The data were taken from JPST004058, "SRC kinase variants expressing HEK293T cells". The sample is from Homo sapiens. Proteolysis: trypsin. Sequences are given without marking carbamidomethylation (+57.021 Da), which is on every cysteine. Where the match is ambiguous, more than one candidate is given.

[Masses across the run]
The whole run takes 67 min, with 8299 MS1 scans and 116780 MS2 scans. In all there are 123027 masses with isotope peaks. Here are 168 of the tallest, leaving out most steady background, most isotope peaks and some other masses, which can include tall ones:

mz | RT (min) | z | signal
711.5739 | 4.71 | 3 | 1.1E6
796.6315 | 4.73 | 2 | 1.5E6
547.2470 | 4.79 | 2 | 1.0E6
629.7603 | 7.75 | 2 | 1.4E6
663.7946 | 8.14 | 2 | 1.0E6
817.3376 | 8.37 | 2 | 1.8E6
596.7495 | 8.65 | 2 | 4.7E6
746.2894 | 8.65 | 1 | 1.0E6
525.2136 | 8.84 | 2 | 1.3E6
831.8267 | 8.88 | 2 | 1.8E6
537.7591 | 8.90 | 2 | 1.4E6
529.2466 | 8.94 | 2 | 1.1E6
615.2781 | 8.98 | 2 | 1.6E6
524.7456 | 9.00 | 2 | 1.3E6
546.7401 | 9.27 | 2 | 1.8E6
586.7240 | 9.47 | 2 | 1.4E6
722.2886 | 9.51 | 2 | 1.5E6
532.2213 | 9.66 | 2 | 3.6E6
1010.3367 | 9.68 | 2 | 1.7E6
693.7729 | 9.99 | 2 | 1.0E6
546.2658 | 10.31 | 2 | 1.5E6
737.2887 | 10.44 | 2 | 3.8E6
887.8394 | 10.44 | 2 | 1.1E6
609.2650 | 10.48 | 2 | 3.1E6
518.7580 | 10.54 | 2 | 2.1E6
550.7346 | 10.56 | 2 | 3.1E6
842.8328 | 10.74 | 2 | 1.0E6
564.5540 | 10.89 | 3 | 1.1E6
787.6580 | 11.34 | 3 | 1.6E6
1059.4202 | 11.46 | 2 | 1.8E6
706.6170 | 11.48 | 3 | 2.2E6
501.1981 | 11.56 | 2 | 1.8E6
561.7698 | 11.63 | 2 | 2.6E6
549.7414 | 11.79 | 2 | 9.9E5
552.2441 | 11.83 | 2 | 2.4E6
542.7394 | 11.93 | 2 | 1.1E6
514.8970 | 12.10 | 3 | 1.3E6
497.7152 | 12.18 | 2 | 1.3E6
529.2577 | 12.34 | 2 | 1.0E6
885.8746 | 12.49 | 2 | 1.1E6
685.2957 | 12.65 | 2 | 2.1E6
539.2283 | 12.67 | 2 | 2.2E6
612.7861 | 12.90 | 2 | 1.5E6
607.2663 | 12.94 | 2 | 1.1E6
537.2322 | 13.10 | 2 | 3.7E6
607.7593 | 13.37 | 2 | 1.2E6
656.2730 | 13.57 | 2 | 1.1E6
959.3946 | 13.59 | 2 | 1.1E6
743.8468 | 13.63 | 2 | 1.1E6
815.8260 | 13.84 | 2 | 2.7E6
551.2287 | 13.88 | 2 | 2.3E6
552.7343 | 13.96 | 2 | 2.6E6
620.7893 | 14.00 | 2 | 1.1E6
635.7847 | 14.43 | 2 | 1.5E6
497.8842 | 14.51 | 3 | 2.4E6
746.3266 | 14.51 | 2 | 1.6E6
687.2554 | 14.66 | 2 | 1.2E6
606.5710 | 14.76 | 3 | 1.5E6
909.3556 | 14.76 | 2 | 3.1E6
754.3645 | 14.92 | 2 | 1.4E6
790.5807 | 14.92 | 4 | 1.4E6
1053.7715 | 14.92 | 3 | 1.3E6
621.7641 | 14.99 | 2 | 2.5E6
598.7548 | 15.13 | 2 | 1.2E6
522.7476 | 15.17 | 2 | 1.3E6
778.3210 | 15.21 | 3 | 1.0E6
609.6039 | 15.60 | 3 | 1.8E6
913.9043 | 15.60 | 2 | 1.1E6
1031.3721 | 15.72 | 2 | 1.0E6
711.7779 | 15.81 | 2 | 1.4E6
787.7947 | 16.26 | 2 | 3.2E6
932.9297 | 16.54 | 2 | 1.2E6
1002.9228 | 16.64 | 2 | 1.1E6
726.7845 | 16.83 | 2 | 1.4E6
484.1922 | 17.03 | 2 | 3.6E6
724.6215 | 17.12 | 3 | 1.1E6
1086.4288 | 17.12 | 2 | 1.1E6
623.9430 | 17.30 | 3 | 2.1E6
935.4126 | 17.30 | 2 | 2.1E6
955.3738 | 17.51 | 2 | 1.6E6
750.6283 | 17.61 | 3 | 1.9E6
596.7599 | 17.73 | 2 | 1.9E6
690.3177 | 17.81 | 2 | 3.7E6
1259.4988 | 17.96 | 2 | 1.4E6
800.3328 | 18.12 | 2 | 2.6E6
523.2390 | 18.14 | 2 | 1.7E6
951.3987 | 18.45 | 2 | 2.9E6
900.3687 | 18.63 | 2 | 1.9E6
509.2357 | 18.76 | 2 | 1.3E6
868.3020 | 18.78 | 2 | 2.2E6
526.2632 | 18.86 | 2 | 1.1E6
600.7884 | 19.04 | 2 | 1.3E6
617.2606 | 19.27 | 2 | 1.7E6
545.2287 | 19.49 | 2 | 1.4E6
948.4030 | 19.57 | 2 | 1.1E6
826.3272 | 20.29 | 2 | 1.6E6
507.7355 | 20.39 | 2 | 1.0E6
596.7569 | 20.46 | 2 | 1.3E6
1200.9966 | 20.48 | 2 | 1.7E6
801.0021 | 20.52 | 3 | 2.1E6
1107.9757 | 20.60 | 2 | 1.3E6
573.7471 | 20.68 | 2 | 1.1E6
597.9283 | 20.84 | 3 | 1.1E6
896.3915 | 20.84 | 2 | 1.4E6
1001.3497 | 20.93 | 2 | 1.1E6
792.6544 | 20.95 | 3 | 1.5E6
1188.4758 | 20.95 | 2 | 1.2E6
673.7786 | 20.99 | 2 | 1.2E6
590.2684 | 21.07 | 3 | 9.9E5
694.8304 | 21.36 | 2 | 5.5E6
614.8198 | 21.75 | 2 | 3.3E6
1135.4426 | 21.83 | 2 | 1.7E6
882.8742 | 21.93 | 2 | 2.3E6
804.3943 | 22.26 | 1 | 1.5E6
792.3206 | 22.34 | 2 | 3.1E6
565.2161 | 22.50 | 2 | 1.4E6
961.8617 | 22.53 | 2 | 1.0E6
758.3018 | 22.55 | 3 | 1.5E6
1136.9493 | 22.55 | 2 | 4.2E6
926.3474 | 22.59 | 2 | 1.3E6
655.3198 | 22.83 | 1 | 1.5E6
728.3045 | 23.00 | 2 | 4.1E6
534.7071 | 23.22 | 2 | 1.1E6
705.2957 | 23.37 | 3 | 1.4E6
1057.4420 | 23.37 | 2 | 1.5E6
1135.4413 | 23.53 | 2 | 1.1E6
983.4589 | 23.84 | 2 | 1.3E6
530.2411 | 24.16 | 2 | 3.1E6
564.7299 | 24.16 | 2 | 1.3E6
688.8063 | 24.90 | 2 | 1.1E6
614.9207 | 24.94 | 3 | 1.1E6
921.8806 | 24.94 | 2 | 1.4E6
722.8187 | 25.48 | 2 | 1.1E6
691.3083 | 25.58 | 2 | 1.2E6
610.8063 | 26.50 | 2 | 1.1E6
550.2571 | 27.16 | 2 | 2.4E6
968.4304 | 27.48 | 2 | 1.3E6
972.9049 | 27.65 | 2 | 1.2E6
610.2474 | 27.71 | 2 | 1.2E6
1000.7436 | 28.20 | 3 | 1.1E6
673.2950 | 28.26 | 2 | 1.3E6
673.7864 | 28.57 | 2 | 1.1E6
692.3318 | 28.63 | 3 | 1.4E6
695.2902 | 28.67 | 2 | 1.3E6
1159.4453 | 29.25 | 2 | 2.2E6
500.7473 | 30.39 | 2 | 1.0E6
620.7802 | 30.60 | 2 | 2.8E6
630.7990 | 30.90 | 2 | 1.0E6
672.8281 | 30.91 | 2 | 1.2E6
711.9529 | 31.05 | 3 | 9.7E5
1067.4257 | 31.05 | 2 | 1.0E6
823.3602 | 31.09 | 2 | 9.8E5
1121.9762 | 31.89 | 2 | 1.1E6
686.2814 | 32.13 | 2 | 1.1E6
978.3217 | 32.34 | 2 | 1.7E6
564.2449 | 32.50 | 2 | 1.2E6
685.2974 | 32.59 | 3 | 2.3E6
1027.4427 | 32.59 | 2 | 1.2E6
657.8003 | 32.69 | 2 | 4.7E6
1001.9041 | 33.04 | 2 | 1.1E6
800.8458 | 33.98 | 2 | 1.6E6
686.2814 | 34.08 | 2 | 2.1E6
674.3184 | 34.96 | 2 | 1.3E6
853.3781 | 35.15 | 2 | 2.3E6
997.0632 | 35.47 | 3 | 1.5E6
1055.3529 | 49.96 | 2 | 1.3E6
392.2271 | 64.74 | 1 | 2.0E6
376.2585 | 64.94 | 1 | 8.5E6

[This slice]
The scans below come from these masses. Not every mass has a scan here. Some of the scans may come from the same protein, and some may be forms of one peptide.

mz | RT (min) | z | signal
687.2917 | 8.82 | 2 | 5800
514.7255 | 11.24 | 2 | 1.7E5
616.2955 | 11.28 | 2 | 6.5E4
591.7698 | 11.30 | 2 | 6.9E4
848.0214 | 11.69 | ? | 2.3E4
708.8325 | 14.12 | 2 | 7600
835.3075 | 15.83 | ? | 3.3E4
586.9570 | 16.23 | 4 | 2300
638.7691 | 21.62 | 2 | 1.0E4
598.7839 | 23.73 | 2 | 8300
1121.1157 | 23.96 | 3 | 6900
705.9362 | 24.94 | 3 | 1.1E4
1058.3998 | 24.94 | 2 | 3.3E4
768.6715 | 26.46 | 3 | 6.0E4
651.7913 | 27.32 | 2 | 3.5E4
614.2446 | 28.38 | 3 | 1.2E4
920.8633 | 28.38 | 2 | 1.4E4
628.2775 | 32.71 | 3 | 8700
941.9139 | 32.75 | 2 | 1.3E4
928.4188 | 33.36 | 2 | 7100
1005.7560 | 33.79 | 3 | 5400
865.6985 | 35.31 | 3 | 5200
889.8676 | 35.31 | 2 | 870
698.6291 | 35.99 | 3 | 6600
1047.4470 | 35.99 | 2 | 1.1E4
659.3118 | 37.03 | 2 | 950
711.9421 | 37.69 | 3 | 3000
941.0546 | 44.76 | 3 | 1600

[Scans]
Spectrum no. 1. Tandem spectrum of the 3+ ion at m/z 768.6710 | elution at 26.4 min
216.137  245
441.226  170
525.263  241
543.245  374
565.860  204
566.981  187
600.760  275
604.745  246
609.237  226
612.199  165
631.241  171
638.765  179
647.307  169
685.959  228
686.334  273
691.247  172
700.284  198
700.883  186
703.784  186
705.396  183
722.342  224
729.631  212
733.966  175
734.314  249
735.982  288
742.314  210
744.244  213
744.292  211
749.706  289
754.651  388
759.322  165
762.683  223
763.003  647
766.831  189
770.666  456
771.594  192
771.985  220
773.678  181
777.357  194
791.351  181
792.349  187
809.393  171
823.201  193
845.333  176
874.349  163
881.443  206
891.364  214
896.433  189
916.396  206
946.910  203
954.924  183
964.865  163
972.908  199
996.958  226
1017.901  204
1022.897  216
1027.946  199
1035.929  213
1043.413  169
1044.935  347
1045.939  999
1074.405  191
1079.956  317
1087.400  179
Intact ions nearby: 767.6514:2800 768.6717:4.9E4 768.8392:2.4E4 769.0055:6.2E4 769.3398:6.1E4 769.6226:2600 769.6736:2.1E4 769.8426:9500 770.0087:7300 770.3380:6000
Fragment matches:
- y8, 881.443
- y8(2+), 441.226
- y16(2+), 1044.935
- b2, 216.137
- b8, 1074.405
- b12(2+), 845.333
- b16(2+), 1022.897
- y16-H2O(2+), 1035.929
- precursor-NH3(3+), 763.003
Proposed sequence: SKEEY(ph)QQTWYHEGPNSLK [moderate]; SKEEYQQTWY(ph)HEGPNSLK [very weak]

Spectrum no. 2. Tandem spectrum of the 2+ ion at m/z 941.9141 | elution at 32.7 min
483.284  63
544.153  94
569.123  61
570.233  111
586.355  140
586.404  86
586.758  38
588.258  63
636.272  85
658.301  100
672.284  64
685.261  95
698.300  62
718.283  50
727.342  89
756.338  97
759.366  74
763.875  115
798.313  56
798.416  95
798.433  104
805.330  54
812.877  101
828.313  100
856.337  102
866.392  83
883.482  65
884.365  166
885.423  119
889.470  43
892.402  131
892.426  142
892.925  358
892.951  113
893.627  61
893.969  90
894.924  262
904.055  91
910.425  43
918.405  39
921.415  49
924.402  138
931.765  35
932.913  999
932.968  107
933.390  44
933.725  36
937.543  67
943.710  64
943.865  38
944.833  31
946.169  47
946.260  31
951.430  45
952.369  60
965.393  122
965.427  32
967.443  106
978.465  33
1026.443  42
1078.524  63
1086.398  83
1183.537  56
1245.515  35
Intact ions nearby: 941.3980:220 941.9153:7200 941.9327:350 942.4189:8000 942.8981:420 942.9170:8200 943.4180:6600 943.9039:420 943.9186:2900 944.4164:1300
Fragment matches:
- y4, 586.355
- y6, 798.433
- y7, 965.427
- y8, 1078.524
- y13(2+), 756.338
- y14(2+), 812.877
- b7, 718.283
- b8, 805.330
- b9, 918.405
- y14-H3PO4(2+), 763.875
- precursor-H3PO4(2+), 892.925
- precursor-H2O(2+), 932.913
- precursor-NH3(2+), 933.390
Proposed sequence: EELSSGDSLS(ph)PDPWKR [strong]

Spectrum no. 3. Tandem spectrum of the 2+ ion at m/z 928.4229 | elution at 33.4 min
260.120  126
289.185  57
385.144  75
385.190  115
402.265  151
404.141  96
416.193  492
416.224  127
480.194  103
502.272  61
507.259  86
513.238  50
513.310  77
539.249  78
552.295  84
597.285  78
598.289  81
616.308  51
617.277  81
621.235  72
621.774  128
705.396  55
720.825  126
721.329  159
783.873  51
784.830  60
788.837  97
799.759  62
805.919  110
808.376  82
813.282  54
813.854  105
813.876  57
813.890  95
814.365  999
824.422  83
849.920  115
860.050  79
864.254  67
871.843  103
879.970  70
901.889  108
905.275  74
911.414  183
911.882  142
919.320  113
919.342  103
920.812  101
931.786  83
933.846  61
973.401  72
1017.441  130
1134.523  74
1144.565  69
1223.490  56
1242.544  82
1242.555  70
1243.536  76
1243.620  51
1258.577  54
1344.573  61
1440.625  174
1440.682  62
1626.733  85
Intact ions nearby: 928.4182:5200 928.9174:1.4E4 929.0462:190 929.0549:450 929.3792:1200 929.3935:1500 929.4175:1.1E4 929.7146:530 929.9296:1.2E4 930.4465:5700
Fragment matches:
- y3, 289.185
- y4, 402.265
- y8, 1017.441
- y10, 1242.544
- y10(2+), 621.774
- y12, 1440.625
- y12(2+), 720.825
- y13, 1626.733
- y13(2+), 813.854
- b3, 416.193
- b4, 513.238
- y5-NH3, 513.310
- y12(2+) M+1, 721.329
Proposed sequence: TQWPTPQEY(ph)DQLAAK [very strong]

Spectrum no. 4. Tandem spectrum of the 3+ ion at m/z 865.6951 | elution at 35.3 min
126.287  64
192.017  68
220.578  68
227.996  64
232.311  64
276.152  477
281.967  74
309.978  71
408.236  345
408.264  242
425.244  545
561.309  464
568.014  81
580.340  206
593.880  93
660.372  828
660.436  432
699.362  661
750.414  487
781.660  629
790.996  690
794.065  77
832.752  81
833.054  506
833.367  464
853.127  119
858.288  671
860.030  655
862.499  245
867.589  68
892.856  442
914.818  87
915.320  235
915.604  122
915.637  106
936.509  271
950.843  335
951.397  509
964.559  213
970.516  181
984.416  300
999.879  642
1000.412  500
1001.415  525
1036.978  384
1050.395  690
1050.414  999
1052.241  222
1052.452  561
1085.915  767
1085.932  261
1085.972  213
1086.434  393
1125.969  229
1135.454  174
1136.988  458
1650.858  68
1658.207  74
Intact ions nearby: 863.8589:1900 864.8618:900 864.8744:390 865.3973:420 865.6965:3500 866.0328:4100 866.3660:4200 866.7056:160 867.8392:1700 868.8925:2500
Fragment matches:
- y2, 276.152
- y14(2+), 858.288
- y15(2+), 914.818
- y17(2+), 999.879
- y18(2+), 1050.414
- y19(2+), 1085.932
- y20(2+), 1135.454
- b4, 425.244
- y18-H3PO4(2+), 1001.415
- b9-H2O, 862.499
- b13-H2O(2+), 660.372
- precursor-H3PO4(3+), 833.054
- precursor-NH3(3+), 860.030
- y19(2+) M+1, 1086.434
Proposed sequence: EPVVATVALTEARDSDS(ph)S(ph)DTDEK [very weak]; EPVVATVALTEARDS(ph)DSS(ph)DTDEK [very weak]; EPVVATVALTEARDS(ph)DS(ph)SDTDEK [very weak]; EPVVATVALTEARDSDS(ph)SDT(ph)DEK [very weak]

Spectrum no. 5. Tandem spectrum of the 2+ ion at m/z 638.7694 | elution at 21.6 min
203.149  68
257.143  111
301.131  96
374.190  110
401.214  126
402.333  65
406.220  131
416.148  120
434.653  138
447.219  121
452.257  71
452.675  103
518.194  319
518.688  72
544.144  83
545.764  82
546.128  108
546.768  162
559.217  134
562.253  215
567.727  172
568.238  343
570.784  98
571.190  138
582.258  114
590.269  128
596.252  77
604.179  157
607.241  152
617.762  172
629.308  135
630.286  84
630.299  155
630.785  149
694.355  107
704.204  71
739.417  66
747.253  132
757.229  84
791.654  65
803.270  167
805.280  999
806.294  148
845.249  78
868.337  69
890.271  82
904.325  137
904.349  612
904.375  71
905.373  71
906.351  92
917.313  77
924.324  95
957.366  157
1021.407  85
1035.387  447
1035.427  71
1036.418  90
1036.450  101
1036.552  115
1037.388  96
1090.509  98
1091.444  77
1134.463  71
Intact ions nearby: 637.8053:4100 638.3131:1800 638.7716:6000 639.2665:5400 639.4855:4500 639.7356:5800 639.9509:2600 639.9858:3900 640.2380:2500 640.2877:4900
Fragment matches:
- y4, 447.219
- y5, 562.253
- y6, 805.280
- y7, 904.349
- y7(2+), 452.675
- y8, 1035.387
- y8(2+), 518.194
- y9, 1134.463
- y9(2+), 567.727
- y9-NH3(2+), 559.217
Proposed sequence: AAVMVY(ph)DDANK [very strong]

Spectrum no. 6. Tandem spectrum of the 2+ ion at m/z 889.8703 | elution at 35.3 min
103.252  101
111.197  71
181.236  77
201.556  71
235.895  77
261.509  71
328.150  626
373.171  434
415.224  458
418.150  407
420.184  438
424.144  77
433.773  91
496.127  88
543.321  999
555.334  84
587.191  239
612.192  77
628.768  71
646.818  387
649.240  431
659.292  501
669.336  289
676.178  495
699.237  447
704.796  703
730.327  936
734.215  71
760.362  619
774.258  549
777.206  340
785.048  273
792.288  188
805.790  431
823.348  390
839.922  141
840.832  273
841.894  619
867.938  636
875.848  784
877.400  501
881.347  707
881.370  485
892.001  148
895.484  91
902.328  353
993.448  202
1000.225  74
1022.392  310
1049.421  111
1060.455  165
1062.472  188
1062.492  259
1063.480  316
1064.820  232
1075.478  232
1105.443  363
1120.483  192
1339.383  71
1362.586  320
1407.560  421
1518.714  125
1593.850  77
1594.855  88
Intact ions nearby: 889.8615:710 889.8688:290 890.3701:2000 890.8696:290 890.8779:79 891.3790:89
Fragment matches:
- y2, 418.150
- y4, 659.292
- y5, 730.327
- y6, 877.400
- y8, 1062.472
- b4, 373.171
- b7, 774.258
- b8, 902.328
- b6-H2O, 699.237
- precursor-NH3(2+), 881.347
Proposed sequence: SGDITY(ph)GQFAQLY(ph)R [strong]; SGDIT(ph)YGQFAQLY(ph)R [very weak]

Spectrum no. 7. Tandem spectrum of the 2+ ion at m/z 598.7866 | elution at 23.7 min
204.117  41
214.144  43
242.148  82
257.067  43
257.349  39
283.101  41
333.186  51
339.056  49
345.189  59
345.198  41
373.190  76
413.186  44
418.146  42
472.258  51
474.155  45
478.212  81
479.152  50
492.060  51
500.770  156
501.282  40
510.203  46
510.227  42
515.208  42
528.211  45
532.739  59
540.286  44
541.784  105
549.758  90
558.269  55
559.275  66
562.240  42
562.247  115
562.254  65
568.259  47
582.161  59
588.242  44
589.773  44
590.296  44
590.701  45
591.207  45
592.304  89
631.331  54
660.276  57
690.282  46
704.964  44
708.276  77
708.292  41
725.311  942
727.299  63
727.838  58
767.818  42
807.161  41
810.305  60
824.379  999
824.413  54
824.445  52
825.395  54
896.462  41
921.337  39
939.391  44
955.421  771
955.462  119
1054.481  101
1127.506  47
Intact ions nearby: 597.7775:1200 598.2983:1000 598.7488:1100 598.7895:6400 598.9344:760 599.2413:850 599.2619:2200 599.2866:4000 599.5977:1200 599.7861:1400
Against scan 5, this peptide measures about 79.97 Da lighter. Recurring here: scan 5's y5. Moved by the same mass, divided by the ion's charge: that scan's y6 to 725.311, y7 to 824.379, y8 to 955.421, y8(2+) to 478.212, y9 to 1054.481.
Fragment matches:
- y5, 562.247
- y6, 725.311
- y7, 824.379
- y8, 955.421
- y8(2+), 478.212
- y9, 1054.481
- b3, 242.148
- b4, 373.190
- b5, 472.258
- y6-NH3, 708.276
- a4, 345.198
- precursor-H2O(2+), 589.773
Proposed sequence: AAVMVYDDANK [very strong]

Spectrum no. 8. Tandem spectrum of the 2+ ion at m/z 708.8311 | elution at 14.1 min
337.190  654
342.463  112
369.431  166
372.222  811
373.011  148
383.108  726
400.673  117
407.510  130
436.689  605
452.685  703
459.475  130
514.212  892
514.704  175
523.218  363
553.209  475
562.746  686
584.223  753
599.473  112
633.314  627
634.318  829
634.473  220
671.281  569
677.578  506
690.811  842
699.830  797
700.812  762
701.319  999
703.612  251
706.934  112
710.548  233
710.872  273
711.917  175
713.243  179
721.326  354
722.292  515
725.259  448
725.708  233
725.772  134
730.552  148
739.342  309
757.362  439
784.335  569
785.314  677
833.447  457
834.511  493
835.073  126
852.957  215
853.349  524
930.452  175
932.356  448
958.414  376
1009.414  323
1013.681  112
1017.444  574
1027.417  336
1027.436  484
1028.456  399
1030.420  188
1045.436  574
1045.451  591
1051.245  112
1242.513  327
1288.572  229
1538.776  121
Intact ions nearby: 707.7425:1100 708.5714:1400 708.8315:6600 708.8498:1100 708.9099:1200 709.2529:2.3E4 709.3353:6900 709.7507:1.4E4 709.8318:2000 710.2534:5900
Fragment matches:
- y3, 372.222
- y6, 633.314
- y8, 833.447
- b4, 584.223
- b6, 784.335
- b8, 958.414
- b9, 1045.436
- b9(2+), 523.218
- b2-NH3, 383.108
- b7-H2O, 853.349
- b9-H2O, 1027.417
- b9-H2O(2+), 514.212
- b9-NH3(2+), 514.704
- b10-H2O(2+), 562.746
- a9, 1017.444
- precursor-H2O(2+), 699.830
Proposed sequence: RY(ph)PSSISSSPQK [strong]

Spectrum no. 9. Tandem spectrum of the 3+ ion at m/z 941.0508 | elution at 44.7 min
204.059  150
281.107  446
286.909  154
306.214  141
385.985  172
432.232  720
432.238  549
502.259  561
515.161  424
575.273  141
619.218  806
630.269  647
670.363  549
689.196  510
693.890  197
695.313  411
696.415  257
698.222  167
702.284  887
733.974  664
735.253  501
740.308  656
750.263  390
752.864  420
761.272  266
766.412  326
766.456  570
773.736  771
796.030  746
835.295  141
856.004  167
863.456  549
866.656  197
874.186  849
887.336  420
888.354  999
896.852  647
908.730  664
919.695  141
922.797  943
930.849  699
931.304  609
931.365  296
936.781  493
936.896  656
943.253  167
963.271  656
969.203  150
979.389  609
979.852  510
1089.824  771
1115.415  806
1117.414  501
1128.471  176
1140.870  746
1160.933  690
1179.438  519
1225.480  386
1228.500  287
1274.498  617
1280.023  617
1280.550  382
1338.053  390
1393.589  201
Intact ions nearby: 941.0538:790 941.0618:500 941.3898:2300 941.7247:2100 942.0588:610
Fragment matches:
- y7, 766.412
- y8, 863.456
- y8(2+), 432.232
- y12, 1393.589
- y21(2+), 1280.023
- b4, 619.218
- b8, 1115.415
- b15(2+), 979.852
- b19(2+), 1160.933
Proposed sequence: FDIY(ph)DPFHPTDEAY(ph)SPPPAPEQK [moderate]; FDIY(ph)DPFHPTDEAYS(ph)PPPAPEQK [very weak]

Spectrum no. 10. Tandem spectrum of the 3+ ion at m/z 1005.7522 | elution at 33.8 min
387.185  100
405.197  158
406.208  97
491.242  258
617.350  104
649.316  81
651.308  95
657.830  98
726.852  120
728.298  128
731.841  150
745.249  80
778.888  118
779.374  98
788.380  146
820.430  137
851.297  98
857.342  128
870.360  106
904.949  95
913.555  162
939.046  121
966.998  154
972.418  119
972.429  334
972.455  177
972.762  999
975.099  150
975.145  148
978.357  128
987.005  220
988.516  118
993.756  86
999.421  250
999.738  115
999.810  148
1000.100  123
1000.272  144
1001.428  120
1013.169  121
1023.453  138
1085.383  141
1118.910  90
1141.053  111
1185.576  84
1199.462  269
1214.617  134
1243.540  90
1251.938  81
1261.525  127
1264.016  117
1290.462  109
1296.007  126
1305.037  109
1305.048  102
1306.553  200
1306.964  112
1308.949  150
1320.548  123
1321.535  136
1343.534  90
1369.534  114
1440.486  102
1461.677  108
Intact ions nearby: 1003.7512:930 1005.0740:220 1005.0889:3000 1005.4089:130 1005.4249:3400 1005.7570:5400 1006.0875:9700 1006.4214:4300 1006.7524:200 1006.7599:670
Fragment matches:
- y3, 405.197
- y5, 617.350
- y24(2+), 1369.534
- b4, 491.242
- b6, 649.316
- b21(2+), 1199.462
- y3-H2O, 387.185
- y11-H3PO4, 1261.525
- y12-NH3(2+), 728.298
- y14-NH3(2+), 857.342
- y24-H3PO4(2+), 1320.548
- b9-NH3, 972.455
- b15-H3PO4(2+), 779.374
- precursor-H3PO4(3+), 972.762
- precursor-H2O(3+), 999.421
- precursor-NH3(3+), 999.738
Proposed sequence: YLVDGTKPN(deam)AGS(ph)EEISS(ph)EDDELVEEK via the M+1 peak [very weak]; YLVDGTKPNAGS(ph)EEISS(ph)EDDELVEEK via the M+2 peak [very weak]; YLVDGTKPNAGS(ph)EEIS(ph)SEDDELVEEK via the M+2 peak [very weak]; YLVDGTKPNAGSEEIS(ph)S(ph)EDDELVEEK via the M+2 peak [very weak]

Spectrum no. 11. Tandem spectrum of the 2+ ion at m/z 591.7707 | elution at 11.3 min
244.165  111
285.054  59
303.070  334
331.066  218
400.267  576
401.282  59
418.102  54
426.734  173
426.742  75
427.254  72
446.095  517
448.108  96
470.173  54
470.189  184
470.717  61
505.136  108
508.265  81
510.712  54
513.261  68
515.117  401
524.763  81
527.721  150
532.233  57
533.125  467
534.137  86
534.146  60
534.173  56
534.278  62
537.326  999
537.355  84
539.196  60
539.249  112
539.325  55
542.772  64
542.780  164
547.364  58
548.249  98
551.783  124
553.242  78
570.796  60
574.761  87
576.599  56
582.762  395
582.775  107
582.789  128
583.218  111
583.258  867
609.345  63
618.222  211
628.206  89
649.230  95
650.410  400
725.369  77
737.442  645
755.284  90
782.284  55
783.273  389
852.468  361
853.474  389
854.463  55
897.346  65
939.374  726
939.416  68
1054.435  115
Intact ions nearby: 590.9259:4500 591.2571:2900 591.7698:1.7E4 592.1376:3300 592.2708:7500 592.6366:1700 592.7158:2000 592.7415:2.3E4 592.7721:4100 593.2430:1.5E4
Fragment matches:
- y2, 244.165
- y3, 400.267
- y4, 537.326
- y5, 650.410
- y6, 737.442
- y7, 852.468
- y7(2+), 426.742
- y8(2+), 548.249
- b2, 331.066
- b3, 446.095
- b4, 533.125
- b6, 783.273
- b7, 939.374
- b7(2+), 470.189
- y8-H2O(2+), 539.249
- b4-H2O, 515.117
- b5-H2O, 628.206
- a2, 303.070
- a3, 418.102
- a4, 505.136
- precursor-H3PO4(2+), 542.780
- precursor-H2O(2+), 582.762
- precursor-NH3(2+), 583.258
- y7 M+1, 853.474
Proposed sequence: SY(ph)DSLHRPK [very strong]

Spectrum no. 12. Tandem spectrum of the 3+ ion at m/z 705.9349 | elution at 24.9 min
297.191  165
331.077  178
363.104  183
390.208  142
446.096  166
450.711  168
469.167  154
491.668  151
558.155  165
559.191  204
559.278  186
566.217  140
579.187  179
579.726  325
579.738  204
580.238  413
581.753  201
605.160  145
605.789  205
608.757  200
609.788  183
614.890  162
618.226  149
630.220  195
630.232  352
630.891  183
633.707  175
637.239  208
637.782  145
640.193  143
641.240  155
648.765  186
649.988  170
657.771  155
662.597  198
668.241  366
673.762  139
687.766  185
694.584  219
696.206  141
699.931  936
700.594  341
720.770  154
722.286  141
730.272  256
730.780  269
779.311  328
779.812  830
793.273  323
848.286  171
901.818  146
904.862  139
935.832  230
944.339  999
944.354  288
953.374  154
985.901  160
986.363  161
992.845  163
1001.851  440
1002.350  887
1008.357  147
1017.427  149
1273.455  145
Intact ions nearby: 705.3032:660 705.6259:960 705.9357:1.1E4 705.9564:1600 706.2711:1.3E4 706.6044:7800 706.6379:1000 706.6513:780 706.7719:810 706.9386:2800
Fragment matches:
- y3, 390.208
- y5, 793.273
- y8(2+), 579.726
- y9, 1273.455
- y9(2+), 637.239
- y12(2+), 779.311
- y14(2+), 944.339
- y15(2+), 1001.851
- y15(3+), 668.241
- y11-H2O(2+), 720.770
- y14-NH3(2+), 935.832
- y15-H2O(2+), 992.845
- precursor-H2O(3+), 699.931
- int(DSY(ph)), 446.096
- y15(2+) M+1, 1002.350
Proposed sequence: LDSY(ph)VNADHDLY(ph)CNTR [strong]

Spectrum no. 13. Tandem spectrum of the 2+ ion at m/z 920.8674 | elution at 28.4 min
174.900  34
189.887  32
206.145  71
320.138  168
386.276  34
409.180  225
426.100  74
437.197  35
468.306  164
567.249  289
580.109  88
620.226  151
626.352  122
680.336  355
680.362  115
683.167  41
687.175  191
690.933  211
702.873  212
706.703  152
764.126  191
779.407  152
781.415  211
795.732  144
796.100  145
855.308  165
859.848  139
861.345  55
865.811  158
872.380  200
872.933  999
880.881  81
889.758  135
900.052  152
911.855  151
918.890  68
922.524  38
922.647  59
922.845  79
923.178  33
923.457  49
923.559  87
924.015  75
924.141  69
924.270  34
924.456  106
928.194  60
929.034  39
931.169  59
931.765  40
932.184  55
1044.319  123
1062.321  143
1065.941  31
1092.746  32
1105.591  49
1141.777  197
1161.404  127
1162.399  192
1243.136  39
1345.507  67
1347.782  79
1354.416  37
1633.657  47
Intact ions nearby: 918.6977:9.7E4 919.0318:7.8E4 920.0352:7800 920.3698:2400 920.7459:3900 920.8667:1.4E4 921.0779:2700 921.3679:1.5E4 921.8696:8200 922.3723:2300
Fragment matches:
- y7, 1062.321
- y8, 1161.404
- y10, 1345.507
- b4, 409.180
- b6, 567.249
- b7, 680.336
- b8, 779.407
- y7-H2O, 1044.319
- b3-H2O, 320.138
- precursor-H2O(2+), 911.855
Proposed sequence: HAEASAIVEY(ph)AY(ph)NDK [strong]

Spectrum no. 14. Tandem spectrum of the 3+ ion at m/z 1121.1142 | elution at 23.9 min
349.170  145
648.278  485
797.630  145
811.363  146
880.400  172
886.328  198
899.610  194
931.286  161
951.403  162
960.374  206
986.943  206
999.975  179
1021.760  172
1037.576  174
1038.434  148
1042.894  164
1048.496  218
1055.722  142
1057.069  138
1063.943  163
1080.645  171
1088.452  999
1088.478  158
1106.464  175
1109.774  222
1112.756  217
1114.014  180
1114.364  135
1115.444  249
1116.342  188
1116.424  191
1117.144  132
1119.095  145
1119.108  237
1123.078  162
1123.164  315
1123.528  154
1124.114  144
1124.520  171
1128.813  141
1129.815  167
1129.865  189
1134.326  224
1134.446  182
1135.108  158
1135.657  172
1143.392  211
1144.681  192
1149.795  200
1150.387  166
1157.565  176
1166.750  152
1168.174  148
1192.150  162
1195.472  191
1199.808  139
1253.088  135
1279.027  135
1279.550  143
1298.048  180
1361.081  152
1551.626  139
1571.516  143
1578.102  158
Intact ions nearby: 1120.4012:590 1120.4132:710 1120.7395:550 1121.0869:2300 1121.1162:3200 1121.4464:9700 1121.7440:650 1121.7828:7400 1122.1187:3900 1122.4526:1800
Fragment matches:
- b10-H2O, 1134.446
Proposed sequence: LCNRTS(ph)PGADGCDTMCCGRGYNTHQYTK via the M+1 peak [very weak]; LCNRTSPGADGCDTMCCGRGYNTHQY(ph)TK via the M+1 peak [very weak]; LCNRTSPGADGCDTMCCGRGY(ph)NTHQYTK via the M+1 peak [very weak]

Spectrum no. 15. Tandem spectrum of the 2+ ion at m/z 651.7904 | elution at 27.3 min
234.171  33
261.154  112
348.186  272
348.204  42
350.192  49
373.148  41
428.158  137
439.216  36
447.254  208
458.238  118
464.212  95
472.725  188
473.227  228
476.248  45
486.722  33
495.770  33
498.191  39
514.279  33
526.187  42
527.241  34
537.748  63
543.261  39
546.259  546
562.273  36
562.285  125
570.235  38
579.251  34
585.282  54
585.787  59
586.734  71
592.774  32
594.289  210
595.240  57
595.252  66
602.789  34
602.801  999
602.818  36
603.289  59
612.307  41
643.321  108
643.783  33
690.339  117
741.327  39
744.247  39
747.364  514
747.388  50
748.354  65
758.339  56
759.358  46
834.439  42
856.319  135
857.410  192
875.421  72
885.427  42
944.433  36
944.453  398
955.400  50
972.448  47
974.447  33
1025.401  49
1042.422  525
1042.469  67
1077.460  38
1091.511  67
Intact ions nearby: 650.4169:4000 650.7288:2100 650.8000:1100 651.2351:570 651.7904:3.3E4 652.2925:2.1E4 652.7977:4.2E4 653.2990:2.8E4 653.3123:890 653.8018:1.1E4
Fragment matches:
- y2, 261.154
- y3, 348.186
- y4, 447.254
- y5, 562.285
- y6, 690.339
- y7, 747.364
- y8, 875.421
- y10(2+), 595.252
- b3, 428.158
- b7, 856.319
- b8, 955.400
- b9, 1042.422
- y9-H3PO4(2+), 472.725
- y10-H3PO4, 1091.511
- y10-H3PO4(2+), 546.259
- y10-NH3(2+), 586.734
- b4-H3PO4, 458.238
- b6-H3PO4, 643.321
- b7-H3PO4, 758.339
- b8-H3PO4, 857.410
- b9-H3PO4, 944.453
- b9-NH3, 1025.401
- precursor-H3PO4(2+), 602.801
Proposed sequence: LFS(ph)QGQDVSNK [very strong]

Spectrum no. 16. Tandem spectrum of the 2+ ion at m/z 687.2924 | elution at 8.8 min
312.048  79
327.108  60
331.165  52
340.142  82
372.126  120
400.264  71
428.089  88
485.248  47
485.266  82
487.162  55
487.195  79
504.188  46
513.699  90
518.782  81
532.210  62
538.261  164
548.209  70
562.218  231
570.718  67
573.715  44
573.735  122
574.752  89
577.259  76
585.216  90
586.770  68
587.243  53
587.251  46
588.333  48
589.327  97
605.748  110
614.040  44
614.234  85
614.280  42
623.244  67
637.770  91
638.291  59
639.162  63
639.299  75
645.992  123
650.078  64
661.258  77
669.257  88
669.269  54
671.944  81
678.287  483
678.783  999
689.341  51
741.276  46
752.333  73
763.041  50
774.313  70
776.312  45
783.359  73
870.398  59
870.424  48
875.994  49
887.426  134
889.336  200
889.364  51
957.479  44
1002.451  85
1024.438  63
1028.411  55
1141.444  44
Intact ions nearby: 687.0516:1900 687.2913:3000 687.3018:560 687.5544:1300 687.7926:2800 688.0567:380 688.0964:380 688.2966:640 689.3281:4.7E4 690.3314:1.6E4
Fragment matches:
- y4, 485.248
- y8, 887.426
- y9, 1002.451
- y10(2+), 623.244
- b2, 372.126
- b3, 487.162
- b6, 774.313
- b7, 889.336
- b8(2+), 513.699
- b9(2+), 570.718
- b10(2+), 614.234
- y3-NH3, 331.165
- y7-NH3, 783.359
- y8-NH3, 870.398
- b5-H2O, 669.269
- b9-NH3(2+), 562.218
- precursor-H3PO4(2+), 638.291
- precursor-H2O(2+), 678.287
- precursor-NH3(2+), 678.783
Proposed sequence: KY(ph)DSLSDHNSK [very strong]

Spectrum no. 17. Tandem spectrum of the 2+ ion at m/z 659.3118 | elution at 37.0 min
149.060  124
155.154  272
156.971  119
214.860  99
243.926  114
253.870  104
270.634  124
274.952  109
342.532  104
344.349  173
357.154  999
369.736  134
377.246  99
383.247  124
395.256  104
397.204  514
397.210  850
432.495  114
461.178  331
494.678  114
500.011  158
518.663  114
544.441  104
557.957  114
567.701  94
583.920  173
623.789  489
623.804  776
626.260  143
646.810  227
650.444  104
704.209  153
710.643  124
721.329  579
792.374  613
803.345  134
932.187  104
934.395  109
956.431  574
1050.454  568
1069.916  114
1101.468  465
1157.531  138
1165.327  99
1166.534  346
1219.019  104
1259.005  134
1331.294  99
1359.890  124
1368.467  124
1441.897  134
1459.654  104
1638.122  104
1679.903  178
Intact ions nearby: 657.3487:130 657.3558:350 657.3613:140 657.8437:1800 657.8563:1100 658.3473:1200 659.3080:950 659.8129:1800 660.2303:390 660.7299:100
Fragment matches:
- y3, 461.178
- y5, 721.329
- y6, 792.374
- y8, 1050.454
- y10(2+), 623.789
- b4, 397.210
Proposed sequence: APVEEAFLY(ph)AK [very strong]

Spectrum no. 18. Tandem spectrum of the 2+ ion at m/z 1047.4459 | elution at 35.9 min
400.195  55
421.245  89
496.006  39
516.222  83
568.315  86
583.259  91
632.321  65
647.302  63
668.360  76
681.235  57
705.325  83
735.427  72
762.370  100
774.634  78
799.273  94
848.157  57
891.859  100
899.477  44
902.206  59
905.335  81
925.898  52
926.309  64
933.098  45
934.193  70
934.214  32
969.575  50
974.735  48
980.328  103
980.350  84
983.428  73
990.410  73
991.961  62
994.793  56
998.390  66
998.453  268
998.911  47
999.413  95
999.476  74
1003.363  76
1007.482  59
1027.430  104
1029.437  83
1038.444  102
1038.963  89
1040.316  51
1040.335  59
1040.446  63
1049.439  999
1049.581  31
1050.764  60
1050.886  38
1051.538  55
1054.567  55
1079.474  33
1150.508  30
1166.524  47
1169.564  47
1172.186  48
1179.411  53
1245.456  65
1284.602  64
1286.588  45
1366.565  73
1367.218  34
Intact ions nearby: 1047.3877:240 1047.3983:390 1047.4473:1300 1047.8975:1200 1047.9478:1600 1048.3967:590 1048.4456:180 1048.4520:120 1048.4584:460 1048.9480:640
Fragment matches:
- y6, 668.360
- y10, 1054.567
- y11, 1169.564
- y12, 1284.602
- y16(2+), 925.898
- y17(2+), 983.428
- b4, 400.195
- b6, 681.235
- b9, 1040.335
- b6-H3PO4, 583.259
- b11-NH3, 1179.411
- precursor-H3PO4(2+), 998.453
- precursor-H2O(2+), 1038.444
Proposed sequence: AGDRNS(ph)EDDGVVMTFSSVK [strong]

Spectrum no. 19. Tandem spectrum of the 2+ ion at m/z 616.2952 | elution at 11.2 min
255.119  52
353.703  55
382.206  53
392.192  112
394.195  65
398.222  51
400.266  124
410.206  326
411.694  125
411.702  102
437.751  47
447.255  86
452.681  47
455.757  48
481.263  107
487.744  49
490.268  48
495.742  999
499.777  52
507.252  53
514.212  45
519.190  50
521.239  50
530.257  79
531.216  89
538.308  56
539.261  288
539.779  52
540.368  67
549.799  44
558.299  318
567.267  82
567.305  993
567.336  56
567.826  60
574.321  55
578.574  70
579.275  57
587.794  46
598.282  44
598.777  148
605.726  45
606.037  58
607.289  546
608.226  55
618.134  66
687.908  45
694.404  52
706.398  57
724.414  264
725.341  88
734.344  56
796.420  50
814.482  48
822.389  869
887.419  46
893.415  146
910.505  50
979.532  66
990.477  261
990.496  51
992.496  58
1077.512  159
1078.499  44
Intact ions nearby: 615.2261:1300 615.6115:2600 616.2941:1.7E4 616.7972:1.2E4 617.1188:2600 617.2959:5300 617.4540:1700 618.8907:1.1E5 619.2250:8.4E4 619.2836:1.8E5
Fragment matches:
- y3, 400.266
- y4, 567.267
- y6, 725.341
- y7, 822.389
- y7(2+), 411.694
- y8, 893.415
- y9, 990.477
- y9(2+), 495.742
- y10, 1077.512
- y10(2+), 539.261
- y11(2+), 587.794
- b5, 410.206
- b6, 507.252
- y7-H3PO4, 724.414
- y8-H3PO4(2+), 398.222
- y10-H3PO4, 979.532
- y10-H3PO4(2+), 490.268
- y10-H2O(2+), 530.257
- y11-NH3(2+), 579.275
- b5-H2O, 392.192
- b9-H3PO4, 734.344
- a5, 382.206
- precursor-H3PO4(2+), 567.305
- precursor-H2O(2+), 607.289
Proposed sequence: GPSPAPASS(ph)PKR [very strong]

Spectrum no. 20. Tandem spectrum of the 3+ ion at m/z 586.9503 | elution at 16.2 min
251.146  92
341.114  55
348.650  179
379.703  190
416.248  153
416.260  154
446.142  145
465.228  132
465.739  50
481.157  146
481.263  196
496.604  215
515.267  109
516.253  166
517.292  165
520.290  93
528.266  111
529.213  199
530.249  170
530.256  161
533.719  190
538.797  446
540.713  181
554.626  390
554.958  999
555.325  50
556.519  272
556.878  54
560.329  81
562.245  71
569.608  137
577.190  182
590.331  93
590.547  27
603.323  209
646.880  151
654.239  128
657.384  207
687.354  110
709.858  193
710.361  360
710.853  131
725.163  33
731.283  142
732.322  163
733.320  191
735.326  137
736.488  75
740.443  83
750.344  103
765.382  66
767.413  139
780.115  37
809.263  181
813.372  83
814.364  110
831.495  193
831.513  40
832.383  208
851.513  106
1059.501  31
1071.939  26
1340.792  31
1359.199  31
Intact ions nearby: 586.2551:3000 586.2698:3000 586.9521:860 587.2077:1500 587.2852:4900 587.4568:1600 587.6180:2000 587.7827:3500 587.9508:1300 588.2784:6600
Fragment matches: none
Proposed sequence: unassigned

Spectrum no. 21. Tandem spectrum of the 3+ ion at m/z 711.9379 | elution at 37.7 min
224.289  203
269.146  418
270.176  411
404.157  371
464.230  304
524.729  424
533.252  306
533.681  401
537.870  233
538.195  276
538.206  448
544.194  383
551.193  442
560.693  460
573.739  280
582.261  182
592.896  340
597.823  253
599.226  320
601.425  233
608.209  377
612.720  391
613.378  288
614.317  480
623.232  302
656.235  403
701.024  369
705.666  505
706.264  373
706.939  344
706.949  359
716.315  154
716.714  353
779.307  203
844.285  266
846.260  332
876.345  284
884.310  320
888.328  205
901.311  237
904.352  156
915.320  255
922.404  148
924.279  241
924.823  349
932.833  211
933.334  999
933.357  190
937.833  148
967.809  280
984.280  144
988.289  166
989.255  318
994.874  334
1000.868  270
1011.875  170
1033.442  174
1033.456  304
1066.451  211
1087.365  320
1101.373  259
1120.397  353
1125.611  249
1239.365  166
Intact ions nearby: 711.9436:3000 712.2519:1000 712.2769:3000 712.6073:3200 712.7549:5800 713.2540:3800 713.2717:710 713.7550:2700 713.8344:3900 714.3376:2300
Fragment matches: none
Proposed sequence: unidentified

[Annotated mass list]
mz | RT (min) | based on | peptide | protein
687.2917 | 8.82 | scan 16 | KY(ph)DSLSDHNSK | ZHX2
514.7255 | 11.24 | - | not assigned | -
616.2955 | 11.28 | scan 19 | GPSPAPASS(ph)PKR | SCAF1
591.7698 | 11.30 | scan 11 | SY(ph)DSLHRPK | ENAH
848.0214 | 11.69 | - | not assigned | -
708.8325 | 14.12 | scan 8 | RY(ph)PSSISSSPQK | UBAP2L
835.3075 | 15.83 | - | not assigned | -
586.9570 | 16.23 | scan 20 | not assigned | -
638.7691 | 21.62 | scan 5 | AAVMVY(ph)DDANK | ENAH
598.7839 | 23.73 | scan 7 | AAVMVYDDANK | ENAH
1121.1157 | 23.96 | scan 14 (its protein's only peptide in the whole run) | LCNRTS(ph)PGADGCDTMCCGRGYNTHQYTK via the M+1 peak (only a guess) | WNT7B, if the peptide is right (rests on one peptide)
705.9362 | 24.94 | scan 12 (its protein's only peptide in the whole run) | LDSY(ph)VNADHDLY(ph)CNTR | GEMIN8 (rests on one peptide)
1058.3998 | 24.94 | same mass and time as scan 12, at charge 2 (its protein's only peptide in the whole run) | LDSY(ph)VNADHDLY(ph)CNTR | GEMIN8 (rests on one peptide)
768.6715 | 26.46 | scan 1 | SKEEY(ph)QQTWYHEGPNSLK (site uncertain) | PRPF4
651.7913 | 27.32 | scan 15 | LFS(ph)QGQDVSNK | AFDN
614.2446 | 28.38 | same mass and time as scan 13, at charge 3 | HAEASAIVEY(ph)AY(ph)NDK | PUM3
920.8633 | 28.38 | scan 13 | HAEASAIVEY(ph)AY(ph)NDK | PUM3
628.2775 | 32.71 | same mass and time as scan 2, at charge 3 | EELSSGDSLS(ph)PDPWKR | AFDN
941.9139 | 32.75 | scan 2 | EELSSGDSLS(ph)PDPWKR | AFDN
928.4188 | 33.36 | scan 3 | TQWPTPQEY(ph)DQLAAK | ZHX2
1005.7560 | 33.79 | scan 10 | YLVDGTKPN(deam)AGS(ph)EEISS(ph)EDDELVEEK via the M+1 peak (only a guess) | AATF, if the peptide is right
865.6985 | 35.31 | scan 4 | EPVVATVALTEARDSDS(ph)S(ph)DTDEK (only a guess) | USP20, if the peptide is right
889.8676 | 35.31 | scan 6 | SGDITY(ph)GQFAQLY(ph)R (site uncertain) | PLCG1
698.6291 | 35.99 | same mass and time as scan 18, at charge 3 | AGDRNS(ph)EDDGVVMTFSSVK | AATF
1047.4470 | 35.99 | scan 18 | AGDRNS(ph)EDDGVVMTFSSVK | AATF
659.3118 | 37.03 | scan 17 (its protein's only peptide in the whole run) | APVEEAFLY(ph)AK | XPNPEP3 (rests on one peptide)
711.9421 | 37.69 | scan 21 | not assigned | -
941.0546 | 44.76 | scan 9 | FDIY(ph)DPFHPTDEAY(ph)SPPPAPEQK (site uncertain) | SCAF1

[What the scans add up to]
- Scans 2 and 15: 2 peptides of Afadin (AFDN, P55196). These scans cover residues 1503-1518 and 1797-1807 of its 1824 residues.
- Scans 3 and 16: 2 peptides of Zinc fingers and homeoboxes protein 2 (ZHX2, Q9Y6X8). These scans cover residues 121-131 and 650-664 of its 837 residues.
- Scans 5, 7 and 11: 2 peptides of Protein enabled homolog (ENAH, Q8N8S7). These scans cover residues 11-21 and 528-536 of its 591 residues.
- Scans 9 and 19: 2 peptides of Splicing factor, arginine/serine-rich 19 (SCAF1, Q9H7N4). These scans cover residues 225-247 and 717-728 of its 1312 residues.